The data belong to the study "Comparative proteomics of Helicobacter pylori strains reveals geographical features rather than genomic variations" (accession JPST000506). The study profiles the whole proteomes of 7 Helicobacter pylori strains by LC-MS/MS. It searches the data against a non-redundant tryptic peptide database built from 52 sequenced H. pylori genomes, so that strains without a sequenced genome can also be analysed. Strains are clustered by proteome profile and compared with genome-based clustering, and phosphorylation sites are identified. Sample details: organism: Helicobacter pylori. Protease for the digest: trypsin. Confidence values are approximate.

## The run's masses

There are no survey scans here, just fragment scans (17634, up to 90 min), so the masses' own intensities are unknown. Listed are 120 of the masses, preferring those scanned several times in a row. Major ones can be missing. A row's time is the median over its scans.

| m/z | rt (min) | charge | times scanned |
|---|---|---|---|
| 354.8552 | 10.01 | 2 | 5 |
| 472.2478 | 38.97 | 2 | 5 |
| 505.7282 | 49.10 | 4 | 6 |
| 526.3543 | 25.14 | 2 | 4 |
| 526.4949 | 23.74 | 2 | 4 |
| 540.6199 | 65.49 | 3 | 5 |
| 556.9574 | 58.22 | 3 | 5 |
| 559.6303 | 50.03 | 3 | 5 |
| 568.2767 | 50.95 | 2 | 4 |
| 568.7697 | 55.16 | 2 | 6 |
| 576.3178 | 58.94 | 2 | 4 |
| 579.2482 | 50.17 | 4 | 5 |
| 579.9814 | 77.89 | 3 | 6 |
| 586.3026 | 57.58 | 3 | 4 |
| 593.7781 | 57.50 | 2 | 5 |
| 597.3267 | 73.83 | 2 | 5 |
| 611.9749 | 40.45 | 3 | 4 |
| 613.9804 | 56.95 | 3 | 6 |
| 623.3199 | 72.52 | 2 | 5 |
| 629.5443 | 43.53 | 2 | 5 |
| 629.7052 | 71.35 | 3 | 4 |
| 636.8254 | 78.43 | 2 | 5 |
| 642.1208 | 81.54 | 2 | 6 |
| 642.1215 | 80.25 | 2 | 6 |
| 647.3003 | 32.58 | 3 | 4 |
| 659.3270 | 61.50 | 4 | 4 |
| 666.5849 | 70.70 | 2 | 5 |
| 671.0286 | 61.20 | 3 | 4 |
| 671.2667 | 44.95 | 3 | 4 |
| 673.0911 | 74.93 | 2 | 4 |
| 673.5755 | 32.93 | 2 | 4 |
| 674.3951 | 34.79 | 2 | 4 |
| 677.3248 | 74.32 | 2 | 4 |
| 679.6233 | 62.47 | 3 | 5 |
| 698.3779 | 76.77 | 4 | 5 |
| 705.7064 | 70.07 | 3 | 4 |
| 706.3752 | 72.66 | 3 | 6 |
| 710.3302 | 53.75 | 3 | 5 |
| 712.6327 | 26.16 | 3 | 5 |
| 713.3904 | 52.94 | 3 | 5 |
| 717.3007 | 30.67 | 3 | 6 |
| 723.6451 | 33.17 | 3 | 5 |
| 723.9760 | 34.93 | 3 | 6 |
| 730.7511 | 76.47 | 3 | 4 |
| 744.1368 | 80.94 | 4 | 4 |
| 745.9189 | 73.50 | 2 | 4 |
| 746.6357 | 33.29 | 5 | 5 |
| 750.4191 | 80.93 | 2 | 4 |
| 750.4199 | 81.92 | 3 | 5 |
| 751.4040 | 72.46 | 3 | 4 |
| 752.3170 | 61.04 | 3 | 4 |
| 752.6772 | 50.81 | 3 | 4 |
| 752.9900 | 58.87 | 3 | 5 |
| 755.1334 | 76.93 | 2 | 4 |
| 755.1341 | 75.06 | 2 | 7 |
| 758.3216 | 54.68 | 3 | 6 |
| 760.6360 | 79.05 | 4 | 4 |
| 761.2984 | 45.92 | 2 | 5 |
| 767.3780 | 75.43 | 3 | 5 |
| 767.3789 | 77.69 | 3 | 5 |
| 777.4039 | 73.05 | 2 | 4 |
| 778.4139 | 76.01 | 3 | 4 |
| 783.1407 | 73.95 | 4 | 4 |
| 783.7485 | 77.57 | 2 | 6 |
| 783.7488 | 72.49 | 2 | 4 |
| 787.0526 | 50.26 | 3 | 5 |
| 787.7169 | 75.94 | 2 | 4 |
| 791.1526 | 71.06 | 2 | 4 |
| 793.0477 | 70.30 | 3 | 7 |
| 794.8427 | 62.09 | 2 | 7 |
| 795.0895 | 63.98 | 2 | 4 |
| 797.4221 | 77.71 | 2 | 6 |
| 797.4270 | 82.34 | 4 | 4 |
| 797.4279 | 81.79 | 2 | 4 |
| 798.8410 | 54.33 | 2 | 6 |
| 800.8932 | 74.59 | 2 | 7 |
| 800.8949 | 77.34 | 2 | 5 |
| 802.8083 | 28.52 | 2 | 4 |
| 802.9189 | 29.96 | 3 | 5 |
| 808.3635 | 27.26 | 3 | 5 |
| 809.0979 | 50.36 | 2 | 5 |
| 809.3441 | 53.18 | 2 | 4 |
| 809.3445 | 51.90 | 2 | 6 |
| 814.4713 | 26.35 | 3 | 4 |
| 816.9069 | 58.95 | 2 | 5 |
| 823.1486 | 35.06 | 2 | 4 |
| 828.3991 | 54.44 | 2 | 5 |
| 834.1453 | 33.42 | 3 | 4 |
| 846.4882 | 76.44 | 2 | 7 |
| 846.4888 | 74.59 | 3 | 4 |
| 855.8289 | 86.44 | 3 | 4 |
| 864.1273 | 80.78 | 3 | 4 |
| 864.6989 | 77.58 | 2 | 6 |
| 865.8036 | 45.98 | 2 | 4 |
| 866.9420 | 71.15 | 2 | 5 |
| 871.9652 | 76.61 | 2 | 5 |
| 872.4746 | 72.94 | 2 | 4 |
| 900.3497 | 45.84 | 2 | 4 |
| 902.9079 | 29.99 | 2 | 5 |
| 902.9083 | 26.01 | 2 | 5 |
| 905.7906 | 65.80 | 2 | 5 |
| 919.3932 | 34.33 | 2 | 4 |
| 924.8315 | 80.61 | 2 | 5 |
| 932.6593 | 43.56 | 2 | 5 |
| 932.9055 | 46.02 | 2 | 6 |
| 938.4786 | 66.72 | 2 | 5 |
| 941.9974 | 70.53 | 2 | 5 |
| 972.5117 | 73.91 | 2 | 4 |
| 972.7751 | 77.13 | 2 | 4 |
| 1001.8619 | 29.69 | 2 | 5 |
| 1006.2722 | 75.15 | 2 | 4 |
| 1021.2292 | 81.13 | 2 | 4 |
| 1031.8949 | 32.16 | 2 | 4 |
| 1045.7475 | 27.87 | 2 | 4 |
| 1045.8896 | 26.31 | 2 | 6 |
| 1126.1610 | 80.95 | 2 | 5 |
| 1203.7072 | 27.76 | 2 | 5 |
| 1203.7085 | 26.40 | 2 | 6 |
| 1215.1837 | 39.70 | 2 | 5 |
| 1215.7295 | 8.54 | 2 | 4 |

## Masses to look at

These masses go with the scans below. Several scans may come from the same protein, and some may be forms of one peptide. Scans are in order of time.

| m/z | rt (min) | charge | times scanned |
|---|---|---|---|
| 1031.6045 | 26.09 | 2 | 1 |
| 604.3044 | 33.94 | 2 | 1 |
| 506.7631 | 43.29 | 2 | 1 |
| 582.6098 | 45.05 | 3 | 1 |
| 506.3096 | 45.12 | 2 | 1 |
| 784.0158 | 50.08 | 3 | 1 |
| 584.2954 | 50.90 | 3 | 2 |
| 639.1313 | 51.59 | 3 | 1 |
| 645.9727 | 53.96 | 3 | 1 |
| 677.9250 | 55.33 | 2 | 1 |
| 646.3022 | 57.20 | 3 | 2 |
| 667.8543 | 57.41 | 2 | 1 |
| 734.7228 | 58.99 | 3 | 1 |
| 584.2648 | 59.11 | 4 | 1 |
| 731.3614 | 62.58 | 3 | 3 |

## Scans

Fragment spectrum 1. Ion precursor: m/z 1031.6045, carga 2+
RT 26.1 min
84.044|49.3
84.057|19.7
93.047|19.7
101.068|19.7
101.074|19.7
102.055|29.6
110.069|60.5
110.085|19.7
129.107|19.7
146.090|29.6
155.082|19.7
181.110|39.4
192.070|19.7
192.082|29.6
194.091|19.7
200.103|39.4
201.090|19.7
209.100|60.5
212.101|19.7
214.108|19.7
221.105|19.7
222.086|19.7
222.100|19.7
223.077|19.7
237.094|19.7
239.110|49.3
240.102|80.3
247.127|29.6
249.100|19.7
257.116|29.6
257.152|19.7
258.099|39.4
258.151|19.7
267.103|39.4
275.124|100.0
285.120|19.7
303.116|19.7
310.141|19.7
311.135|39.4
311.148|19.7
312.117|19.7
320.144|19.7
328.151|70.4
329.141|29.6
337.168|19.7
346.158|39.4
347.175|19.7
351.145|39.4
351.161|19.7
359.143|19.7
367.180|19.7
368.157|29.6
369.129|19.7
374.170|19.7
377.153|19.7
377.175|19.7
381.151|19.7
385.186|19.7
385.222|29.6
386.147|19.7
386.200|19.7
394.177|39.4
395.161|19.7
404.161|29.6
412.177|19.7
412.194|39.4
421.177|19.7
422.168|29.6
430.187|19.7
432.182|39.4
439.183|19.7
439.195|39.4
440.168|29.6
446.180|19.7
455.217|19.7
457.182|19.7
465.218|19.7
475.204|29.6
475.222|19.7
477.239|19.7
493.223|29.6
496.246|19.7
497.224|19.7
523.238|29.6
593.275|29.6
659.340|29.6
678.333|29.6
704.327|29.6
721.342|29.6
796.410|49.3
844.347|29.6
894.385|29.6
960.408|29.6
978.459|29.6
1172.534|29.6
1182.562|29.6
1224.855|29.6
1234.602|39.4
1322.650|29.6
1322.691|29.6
Peaks accounted for: nothing assigned
Call: unassigned

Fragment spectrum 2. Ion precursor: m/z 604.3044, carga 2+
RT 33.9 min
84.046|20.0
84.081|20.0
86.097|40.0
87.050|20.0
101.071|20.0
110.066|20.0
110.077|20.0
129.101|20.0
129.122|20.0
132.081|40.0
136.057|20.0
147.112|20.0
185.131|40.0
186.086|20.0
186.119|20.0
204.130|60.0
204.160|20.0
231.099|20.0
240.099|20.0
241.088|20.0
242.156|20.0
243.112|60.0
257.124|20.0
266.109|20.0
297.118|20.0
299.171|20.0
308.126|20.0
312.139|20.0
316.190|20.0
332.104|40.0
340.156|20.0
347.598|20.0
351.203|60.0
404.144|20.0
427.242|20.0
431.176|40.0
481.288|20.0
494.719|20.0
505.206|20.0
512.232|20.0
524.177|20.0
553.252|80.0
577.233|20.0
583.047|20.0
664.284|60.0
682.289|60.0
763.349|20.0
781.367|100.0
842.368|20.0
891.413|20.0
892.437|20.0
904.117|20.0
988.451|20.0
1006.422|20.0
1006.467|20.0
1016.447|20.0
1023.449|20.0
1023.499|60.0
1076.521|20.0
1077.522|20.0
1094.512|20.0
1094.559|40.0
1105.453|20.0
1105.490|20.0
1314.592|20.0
Peaks accounted for: 84.081 imm. K-NH3 | 86.097 imm. L/I | 101.071 imm. Q | 129.101 y1-H2O | 147.112 y1 | 185.131 b2 | 299.171 b3 | 351.203 y3 | 431.176 internal-VESD | 512.232 y9++ | 553.252 y5 | 664.284 y6-H2O | 763.349 y7-H2O | 781.367 y7 | 891.413 y8-H2O | 1006.467 y9-NH3 | 1076.521 y10-H2O | 1077.522 y10-H2O M+1 | 1094.512 y10
Call: LANQVESDFGK, 99%

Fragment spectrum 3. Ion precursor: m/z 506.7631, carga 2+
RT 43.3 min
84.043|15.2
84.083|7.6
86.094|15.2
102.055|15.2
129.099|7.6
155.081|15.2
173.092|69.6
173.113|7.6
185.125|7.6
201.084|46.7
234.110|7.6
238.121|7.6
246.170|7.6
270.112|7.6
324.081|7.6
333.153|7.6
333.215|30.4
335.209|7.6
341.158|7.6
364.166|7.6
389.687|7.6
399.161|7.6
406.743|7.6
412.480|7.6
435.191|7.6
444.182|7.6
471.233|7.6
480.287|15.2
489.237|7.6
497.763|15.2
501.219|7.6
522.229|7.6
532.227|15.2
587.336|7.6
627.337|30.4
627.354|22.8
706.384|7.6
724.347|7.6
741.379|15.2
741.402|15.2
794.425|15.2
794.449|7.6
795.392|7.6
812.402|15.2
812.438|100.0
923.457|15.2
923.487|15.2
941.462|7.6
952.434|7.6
Peaks accounted for: 102.055 imm. E | 173.092 a2 | 201.084 b2 | 333.215 y3 | 471.233 y8++ | 480.287 y4 | 497.763 precursor-H2O++ | 627.354 y5 | 741.402 y6 | 794.425 y7-H2O | 795.392 y7-NH3 | 812.438 y7 | 923.457 y8-H2O | 941.462 y8
Call: AEANFFSVK, 99%

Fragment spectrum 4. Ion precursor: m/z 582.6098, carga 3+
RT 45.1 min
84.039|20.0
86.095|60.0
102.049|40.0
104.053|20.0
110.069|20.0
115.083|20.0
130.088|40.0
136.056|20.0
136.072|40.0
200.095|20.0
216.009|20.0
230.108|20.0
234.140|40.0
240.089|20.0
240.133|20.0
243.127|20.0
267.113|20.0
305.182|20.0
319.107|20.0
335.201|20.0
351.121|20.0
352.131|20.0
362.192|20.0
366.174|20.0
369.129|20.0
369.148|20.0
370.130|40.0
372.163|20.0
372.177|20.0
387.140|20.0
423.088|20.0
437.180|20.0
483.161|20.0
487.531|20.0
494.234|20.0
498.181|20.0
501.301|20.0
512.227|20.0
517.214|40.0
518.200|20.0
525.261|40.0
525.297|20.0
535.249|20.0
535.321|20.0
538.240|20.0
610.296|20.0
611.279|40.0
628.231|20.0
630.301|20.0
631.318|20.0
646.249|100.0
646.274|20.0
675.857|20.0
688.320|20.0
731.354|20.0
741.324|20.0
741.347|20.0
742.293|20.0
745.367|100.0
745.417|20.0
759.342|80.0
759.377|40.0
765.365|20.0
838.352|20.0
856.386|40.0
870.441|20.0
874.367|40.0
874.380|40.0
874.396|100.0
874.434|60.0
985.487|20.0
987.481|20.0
Peaks accounted for: 86.095 imm. L/I | 104.053 imm. M | 130.088 y1-NH3 | 234.140 y2 | 305.182 y3 | 372.177 internal-EEI | 494.234 y9++ | 517.214 b4 | 525.261 y5 | 628.231 b5-H2O | 646.249 b5 | 688.320 y6 | 741.324 b6-H2O | 759.342 b6 | 856.386 y8-H2O | 874.396 y8 | 987.481 y9
Call: MQQEEIIEGYYGASK, 99%

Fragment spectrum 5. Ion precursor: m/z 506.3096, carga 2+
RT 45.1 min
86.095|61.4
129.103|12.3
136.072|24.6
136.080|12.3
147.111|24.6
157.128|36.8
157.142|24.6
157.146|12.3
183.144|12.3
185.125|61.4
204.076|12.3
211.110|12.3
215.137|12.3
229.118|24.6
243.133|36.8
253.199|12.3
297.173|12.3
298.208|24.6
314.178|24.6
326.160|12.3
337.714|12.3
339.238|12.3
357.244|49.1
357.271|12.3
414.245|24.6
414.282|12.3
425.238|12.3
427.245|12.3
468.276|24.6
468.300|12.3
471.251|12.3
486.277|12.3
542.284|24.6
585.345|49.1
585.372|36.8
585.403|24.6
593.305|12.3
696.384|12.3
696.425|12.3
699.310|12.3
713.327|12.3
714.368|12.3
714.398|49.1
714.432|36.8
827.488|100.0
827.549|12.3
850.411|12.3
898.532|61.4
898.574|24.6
Peaks accounted for: 86.095 imm. L/I | 129.103 y1-H2O | 147.111 y1 | 185.125 b2 | 215.137 internal-IE-CO | 229.118 internal-EV | 243.133 internal-IE | 298.208 b3 | 339.238 y3-H2O | 357.244 y3 | 414.245 y7++ | 427.245 b4 | 468.276 y4-H2O | 585.372 y5 | 696.384 y6-H2O | 714.398 y6 | 827.488 y7 | 898.532 y8
Call: IAIEVEPLK, 99%

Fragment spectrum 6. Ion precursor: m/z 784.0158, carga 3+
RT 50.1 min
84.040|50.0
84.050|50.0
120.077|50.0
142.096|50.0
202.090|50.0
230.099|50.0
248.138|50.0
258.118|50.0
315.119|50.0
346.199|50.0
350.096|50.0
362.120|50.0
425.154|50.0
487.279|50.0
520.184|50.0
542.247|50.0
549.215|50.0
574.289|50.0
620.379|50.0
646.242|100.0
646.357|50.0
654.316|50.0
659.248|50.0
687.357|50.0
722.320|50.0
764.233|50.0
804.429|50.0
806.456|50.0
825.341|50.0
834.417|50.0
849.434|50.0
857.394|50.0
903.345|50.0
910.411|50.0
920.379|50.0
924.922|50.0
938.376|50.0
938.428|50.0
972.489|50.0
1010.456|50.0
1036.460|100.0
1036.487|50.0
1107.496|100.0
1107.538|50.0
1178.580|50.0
Peaks accounted for: 362.120 b3 | 574.289 y5 | 834.417 y7 | 938.376 b9 | 1036.460 y9 | 1107.496 y10
Call: NSC(cam)ATFGAEFSAASDM(ox)INNAQK, 90%

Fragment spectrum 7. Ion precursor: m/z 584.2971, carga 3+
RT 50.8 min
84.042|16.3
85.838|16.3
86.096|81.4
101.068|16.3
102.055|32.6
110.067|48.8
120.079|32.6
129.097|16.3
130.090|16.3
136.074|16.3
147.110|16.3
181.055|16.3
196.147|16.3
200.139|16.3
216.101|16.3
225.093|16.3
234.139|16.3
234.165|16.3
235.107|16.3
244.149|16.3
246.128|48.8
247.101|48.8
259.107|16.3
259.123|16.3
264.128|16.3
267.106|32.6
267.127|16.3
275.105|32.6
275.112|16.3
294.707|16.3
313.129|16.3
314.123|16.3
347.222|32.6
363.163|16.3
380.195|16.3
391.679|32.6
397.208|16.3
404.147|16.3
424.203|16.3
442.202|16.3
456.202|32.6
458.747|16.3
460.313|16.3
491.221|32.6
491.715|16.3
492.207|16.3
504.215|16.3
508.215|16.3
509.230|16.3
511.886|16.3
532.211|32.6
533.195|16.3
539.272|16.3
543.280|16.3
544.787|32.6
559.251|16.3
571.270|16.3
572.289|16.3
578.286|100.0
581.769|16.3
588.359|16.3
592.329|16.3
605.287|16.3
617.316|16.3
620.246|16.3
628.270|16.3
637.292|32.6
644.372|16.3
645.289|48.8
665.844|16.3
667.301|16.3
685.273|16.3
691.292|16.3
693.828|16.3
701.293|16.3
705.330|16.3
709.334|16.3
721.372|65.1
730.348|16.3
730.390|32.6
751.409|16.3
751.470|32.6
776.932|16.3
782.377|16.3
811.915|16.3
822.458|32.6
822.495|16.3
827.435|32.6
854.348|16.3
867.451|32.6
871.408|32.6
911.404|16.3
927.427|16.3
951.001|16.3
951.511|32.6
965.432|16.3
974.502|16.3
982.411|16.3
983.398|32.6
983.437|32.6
Peaks accounted for: 86.096 imm. L/I | 102.055 imm. E | 136.074 imm. Y | 275.105 b2-NH3 | 363.163 internal-AYQ | 391.679 b6-H2O++ | 404.147 b3-NH3 | 456.202 b7-H2O++ | 460.313 y4 | 491.715 b8-H2O++ | 492.207 b8-NH3++ | 509.230 internal-EEIH | 532.211 b4-H2O | 533.195 b4-NH3 | 544.787 y9++ | 578.286 precursor-H2O+++ | 592.329 y10-H2O++ | 645.289 b5-H2O | 665.844 y11++ | 693.828 b11-H2O++ | 721.372 y12-H2O++ | 730.390 y12++ | 811.915 y13++ | 822.458 y7 | 911.404 b7-H2O | 951.511 y8 | 982.411 b8-H2O | 983.398 b8-NH3
Call: QYEEIHEAYQILSK, 99%

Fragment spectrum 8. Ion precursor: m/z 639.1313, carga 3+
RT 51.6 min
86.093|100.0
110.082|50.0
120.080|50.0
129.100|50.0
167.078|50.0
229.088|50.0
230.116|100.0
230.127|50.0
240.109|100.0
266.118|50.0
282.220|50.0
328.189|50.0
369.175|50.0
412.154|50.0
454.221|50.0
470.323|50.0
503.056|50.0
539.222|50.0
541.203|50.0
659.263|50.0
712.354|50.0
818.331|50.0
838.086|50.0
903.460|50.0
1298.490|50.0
Peaks accounted for: nothing assigned
Call: no peptide assigned

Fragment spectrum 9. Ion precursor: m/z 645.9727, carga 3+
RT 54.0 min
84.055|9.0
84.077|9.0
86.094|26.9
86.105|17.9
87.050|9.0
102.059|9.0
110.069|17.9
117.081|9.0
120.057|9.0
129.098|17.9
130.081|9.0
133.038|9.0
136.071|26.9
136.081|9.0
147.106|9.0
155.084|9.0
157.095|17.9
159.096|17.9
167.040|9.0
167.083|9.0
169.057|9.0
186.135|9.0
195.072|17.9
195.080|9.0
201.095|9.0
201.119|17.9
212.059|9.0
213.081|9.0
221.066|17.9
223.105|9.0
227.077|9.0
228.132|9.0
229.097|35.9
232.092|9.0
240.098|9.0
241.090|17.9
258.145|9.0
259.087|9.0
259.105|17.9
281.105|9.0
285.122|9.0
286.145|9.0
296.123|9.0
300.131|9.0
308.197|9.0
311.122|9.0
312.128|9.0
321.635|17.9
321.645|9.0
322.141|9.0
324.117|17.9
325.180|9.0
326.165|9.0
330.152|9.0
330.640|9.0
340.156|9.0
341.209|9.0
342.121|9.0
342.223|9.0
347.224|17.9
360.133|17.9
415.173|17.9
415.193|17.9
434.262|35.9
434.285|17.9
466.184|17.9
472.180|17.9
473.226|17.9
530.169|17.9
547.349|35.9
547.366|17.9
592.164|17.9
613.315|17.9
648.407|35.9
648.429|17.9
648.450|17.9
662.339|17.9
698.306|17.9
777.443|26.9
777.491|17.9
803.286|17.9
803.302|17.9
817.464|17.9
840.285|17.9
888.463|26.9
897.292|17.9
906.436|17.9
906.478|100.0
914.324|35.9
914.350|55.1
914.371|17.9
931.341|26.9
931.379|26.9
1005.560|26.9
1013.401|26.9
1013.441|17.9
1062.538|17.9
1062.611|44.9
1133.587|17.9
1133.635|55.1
Peaks accounted for: 86.094 imm. L/I | 201.095 a2 | 228.132 internal-AGV | 229.097 b2 | 347.224 y3 | 415.173 b3 | 434.262 y4 | 473.226 internal-EETL | 547.349 y5 | 777.443 y7 | 803.286 b7 | 888.463 y8-H2O | 906.478 y8 | 914.324 b9-NH3 | 931.341 b9 | 1005.560 y9 | 1013.401 b10-NH3 | 1133.587 y11
Call: NNWGNGC(cam)AGVEETLSSLK, 99%

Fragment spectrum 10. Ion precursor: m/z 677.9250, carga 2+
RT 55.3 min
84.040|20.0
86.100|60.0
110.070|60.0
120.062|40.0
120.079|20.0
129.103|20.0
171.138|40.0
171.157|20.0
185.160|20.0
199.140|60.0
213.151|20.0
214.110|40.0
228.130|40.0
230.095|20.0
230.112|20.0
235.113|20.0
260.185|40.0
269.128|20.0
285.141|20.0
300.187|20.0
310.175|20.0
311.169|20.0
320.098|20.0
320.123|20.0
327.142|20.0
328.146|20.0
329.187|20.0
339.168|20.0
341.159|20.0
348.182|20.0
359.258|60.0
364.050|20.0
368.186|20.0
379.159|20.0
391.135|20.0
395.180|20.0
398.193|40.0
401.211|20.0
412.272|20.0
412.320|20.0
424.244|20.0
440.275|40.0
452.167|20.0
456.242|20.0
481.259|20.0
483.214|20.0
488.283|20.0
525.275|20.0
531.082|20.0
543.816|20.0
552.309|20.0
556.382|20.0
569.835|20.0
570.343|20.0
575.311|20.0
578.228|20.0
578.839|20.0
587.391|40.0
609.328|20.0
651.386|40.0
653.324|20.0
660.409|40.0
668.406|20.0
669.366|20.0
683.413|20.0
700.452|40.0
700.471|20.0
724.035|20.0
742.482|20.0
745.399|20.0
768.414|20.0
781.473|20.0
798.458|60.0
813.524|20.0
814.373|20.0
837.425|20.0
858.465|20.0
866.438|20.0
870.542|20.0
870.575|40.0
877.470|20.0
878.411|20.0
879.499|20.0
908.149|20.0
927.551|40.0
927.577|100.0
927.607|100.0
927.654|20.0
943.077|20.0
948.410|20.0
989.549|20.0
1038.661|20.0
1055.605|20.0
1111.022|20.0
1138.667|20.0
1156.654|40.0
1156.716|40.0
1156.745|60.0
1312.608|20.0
Peaks accounted for: 199.140 b2 | 300.187 b3 | 359.258 y3 | 525.275 b6-NH3 | 569.835 y11-H2O++ | 570.343 y5-NH3 | 578.839 y11++ | 683.413 y6-NH3 | 700.452 y6 | 813.524 y7 | 870.575 y8 | 927.577 y9 | 1138.667 y11-H2O | 1156.716 y11
Call: VVTQGGLIVEVLK, 90%

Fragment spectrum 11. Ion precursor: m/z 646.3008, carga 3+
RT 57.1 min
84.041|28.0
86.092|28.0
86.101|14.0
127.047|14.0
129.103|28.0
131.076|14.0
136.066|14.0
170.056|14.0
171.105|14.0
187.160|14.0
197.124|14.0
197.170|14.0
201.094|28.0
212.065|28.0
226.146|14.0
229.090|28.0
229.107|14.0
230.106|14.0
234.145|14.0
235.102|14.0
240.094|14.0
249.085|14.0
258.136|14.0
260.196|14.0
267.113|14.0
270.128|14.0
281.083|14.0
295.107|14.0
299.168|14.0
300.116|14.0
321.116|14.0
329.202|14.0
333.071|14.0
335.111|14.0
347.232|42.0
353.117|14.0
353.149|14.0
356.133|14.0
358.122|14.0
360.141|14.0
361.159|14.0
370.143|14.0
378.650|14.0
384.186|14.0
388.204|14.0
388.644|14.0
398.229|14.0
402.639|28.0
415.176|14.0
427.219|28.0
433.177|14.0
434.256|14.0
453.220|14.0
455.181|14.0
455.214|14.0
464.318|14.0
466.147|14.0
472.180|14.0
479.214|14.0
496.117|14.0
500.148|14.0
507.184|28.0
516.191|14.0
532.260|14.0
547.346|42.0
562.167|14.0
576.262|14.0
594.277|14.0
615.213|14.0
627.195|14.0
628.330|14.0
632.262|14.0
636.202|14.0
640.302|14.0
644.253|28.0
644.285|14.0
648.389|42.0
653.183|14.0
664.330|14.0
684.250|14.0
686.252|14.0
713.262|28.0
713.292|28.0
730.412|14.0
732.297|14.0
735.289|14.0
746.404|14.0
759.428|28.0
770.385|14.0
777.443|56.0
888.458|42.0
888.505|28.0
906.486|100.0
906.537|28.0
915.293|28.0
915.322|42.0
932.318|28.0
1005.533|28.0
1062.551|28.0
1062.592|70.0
Relative to scan 9, the neutral mass is about 0.98 Da heavier. Recurring here: that scan's b2, b3, y3, y4, y5, y7 and y8. Moved by the same mass: scan 9's b9 to 932.318.
Peaks accounted for: 129.103 y1-H2O | 201.094 a2 | 212.065 b2-NH3 | 229.090 b2 | 260.196 y2 | 347.232 y3 | 360.141 internal-EET | 415.176 b3 | 434.256 y4 | 547.346 y5 | 640.302 precursor-H2O+++ | 644.253 b6 | 648.389 y6 | 759.428 y7-H2O | 777.443 y7 | 888.458 y8-H2O | 906.486 y8 | 915.293 b9-NH3 | 932.318 b9 | 1005.533 y9 | 1062.551 y10
Call: NNWGN(deam)GC(cam)AGVEETLSSLK, 95%

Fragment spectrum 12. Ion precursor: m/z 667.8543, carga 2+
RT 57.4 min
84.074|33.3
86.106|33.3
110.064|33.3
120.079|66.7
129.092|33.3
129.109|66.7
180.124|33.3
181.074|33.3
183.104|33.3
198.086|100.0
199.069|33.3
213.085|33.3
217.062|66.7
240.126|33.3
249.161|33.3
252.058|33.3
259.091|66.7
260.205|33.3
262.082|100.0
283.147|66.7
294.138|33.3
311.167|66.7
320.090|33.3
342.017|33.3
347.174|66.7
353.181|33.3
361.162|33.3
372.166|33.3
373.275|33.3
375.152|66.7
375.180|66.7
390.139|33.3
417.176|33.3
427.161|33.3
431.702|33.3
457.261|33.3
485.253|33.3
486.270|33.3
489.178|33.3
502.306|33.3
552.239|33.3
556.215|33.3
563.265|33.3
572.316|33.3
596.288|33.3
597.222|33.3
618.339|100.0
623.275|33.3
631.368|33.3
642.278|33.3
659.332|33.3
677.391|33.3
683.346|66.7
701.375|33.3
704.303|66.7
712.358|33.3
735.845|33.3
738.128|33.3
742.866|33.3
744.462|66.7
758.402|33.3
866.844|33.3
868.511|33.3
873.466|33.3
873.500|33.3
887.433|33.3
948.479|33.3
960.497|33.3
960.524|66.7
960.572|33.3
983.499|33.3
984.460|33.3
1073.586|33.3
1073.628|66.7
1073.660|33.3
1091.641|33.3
Peaks accounted for: 198.086 b2-CH4SO | 262.082 b2 | 347.174 a3 | 373.275 y3 | 631.368 y5 | 659.332 precursor-NH3++ | 744.462 y6 | 873.500 y7 | 960.524 y8 | 1073.628 y9
Call: M(ox)NLSEIEELIK, 99%

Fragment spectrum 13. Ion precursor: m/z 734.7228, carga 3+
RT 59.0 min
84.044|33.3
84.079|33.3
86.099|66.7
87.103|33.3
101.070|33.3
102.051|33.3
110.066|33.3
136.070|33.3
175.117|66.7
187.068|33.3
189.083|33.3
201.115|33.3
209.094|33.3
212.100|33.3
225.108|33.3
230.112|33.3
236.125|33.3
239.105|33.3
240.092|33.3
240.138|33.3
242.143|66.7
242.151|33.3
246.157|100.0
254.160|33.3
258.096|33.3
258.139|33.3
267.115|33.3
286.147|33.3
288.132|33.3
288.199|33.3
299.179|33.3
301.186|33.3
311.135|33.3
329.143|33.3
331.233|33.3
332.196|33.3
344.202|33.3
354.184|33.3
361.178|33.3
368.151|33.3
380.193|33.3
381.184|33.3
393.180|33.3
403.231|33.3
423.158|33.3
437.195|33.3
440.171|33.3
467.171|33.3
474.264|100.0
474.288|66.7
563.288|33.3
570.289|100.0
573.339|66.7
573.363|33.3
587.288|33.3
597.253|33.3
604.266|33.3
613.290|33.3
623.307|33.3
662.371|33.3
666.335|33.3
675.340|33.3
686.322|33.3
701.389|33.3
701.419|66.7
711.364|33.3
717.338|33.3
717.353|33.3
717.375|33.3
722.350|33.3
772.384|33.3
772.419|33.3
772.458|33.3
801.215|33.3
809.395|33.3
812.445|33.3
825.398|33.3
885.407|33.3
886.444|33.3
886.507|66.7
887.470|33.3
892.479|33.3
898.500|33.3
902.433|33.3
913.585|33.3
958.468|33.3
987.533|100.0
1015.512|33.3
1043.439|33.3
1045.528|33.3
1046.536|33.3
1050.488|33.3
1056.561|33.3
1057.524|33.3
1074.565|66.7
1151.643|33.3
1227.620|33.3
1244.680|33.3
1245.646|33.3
Peaks accounted for: 84.044 imm. E-H2O | 86.099 imm. L/I | 101.070 imm. Q | 175.117 y1 | 242.151 b2 | 246.157 y2 | 311.135 internal-EQA-H2O | 329.143 internal-EQA | 332.196 internal-AFL | 361.178 y3 | 474.264 y4 | 570.289 b5 | 573.339 y5 | 701.389 y6 | 717.353 b6 | 772.419 y7 | 812.445 b7-H2O | 987.533 y9 | 1015.512 b9 | 1056.561 y10-H2O | 1057.524 y10-NH3 | 1074.565 y10 | 1227.620 y12-NH3 | 1244.680 y12
Call: LQEQAFLQGLSTNAQVIDAR, 99%

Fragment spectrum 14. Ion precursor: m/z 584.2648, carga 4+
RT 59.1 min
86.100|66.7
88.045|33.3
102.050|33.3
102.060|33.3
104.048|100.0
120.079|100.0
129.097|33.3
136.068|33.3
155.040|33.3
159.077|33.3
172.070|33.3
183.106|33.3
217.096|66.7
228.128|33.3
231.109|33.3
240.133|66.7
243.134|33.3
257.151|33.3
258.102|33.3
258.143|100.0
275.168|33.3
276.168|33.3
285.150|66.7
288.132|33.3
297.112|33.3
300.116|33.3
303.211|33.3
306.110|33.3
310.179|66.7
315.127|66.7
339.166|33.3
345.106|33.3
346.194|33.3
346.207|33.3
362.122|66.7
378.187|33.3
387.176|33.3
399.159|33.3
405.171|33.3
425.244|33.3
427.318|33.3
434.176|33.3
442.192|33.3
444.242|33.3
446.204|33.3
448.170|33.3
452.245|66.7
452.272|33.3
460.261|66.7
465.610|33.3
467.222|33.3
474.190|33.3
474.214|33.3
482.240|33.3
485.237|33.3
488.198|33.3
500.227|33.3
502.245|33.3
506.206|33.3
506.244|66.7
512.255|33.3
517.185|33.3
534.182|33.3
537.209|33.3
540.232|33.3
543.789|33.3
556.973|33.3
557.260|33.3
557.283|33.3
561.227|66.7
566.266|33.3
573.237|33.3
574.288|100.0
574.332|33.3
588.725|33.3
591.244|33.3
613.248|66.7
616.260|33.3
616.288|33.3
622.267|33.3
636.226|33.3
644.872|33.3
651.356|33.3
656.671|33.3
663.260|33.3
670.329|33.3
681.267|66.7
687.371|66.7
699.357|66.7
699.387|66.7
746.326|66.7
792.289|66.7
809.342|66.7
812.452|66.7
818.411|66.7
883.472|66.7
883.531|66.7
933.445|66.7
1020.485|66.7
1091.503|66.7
Relative to scan 6, this peptide measures about 16.00 Da lighter. Shared peaks include that scan's y5. Moved by the same mass: scan 6's y7 to 818.411, y9 to 1020.485, y10 to 1091.503.
Peaks accounted for: 120.079 imm. F | 258.143 y2-NH3 | 275.168 y2 | 346.207 y3 | 405.171 internal-FGAE | 467.222 y8++ | 557.260 y5-NH3 | 574.288 y5 | 616.288 y12-H2O++ | 663.260 b6-H2O | 681.267 b6 | 687.371 y6 | 792.289 b8-NH3 | 818.411 y7 | 933.445 y8 | 1020.485 y9 | 1091.503 y10
Call: NSC(cam)ATFGAEFSAASDMINNAQK, 90%

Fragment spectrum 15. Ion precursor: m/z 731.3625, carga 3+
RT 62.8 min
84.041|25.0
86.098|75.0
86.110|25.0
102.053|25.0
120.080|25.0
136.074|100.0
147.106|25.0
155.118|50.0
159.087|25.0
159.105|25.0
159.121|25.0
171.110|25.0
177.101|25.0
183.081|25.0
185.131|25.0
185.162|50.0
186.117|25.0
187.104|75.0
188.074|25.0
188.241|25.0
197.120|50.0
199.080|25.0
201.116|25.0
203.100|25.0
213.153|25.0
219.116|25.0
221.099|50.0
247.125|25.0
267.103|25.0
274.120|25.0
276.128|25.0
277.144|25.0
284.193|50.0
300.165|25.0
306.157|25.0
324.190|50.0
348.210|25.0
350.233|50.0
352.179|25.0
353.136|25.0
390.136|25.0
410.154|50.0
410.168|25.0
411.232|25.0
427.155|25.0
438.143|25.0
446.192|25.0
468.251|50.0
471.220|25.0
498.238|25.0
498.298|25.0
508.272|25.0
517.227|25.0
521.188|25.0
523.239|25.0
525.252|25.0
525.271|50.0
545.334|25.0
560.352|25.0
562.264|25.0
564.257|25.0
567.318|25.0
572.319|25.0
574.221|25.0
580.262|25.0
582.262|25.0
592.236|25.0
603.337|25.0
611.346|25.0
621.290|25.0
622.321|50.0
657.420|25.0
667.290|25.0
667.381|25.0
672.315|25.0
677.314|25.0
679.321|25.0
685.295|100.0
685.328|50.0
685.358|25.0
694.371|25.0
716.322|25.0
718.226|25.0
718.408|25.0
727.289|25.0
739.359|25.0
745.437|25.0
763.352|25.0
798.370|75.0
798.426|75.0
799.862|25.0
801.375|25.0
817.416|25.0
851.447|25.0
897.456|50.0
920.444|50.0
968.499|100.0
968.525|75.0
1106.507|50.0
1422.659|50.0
Peaks accounted for: 86.098 imm. L/I | 136.074 imm. Y | 187.104 b2 | 411.232 y3 | 468.251 y4 | 525.271 y5 | 667.290 y6-H2O | 685.295 y6 | 798.370 y7 | 897.456 y8 | 968.499 y9 | 1422.659 y13
Call: SVLGLWNSM(ox)GYAVIC(cam)GGYTK, 90%

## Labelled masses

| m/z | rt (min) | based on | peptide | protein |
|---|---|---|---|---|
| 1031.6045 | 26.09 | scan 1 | unknown | - |
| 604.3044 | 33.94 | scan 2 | LANQVESDFGK | a variant or close relative of hopQ |
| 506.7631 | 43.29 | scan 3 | AEANFFSVK | yajC |
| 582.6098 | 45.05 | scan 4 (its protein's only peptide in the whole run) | MQQEEIIEGYYGASK | frdC (rests on one peptide) |
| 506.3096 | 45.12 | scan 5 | IAIEVEPLK | msrAB |
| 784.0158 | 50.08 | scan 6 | NSC(cam)ATFGAEFSAASDM(ox)INNAQK | a variant or close relative of hopQ |
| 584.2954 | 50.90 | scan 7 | QYEEIHEAYQILSK | hopQ |
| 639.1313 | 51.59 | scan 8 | unknown | - |
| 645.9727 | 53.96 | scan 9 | NNWGNGC(cam)AGVEETLSSLK | hopQ |
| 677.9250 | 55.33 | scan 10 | VVTQGGLIVEVLK | a variant or close relative of yajC |
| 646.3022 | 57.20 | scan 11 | NNWGN(deam)GC(cam)AGVEETLSSLK | hopQ |
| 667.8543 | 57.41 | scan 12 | M(ox)NLSEIEELIK | Biotin carboxyl carrier protein of acetyl-CoA carboxylase (A0A1A9H927) |
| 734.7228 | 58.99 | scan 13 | LQEQAFLQGLSTNAQVIDAR | Outer membrane efflux protein (A0AAD1G2Z6) |
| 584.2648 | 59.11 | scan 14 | NSC(cam)ATFGAEFSAASDMINNAQK | a variant or close relative of hopQ |
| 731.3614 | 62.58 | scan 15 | SVLGLWNSM(ox)GYAVIC(cam)GGYTK | hopQ |

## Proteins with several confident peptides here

- Scans 2, 6, 7, 9, 11, 14 and 15: 5 peptides of HopQ (hopQ, Q3KRX2) or of its close relatives.
- Scans 3 and 10: 2 peptides of Sec translocon accessory complex subunit YajC (yajC, O26075) or of its close relatives.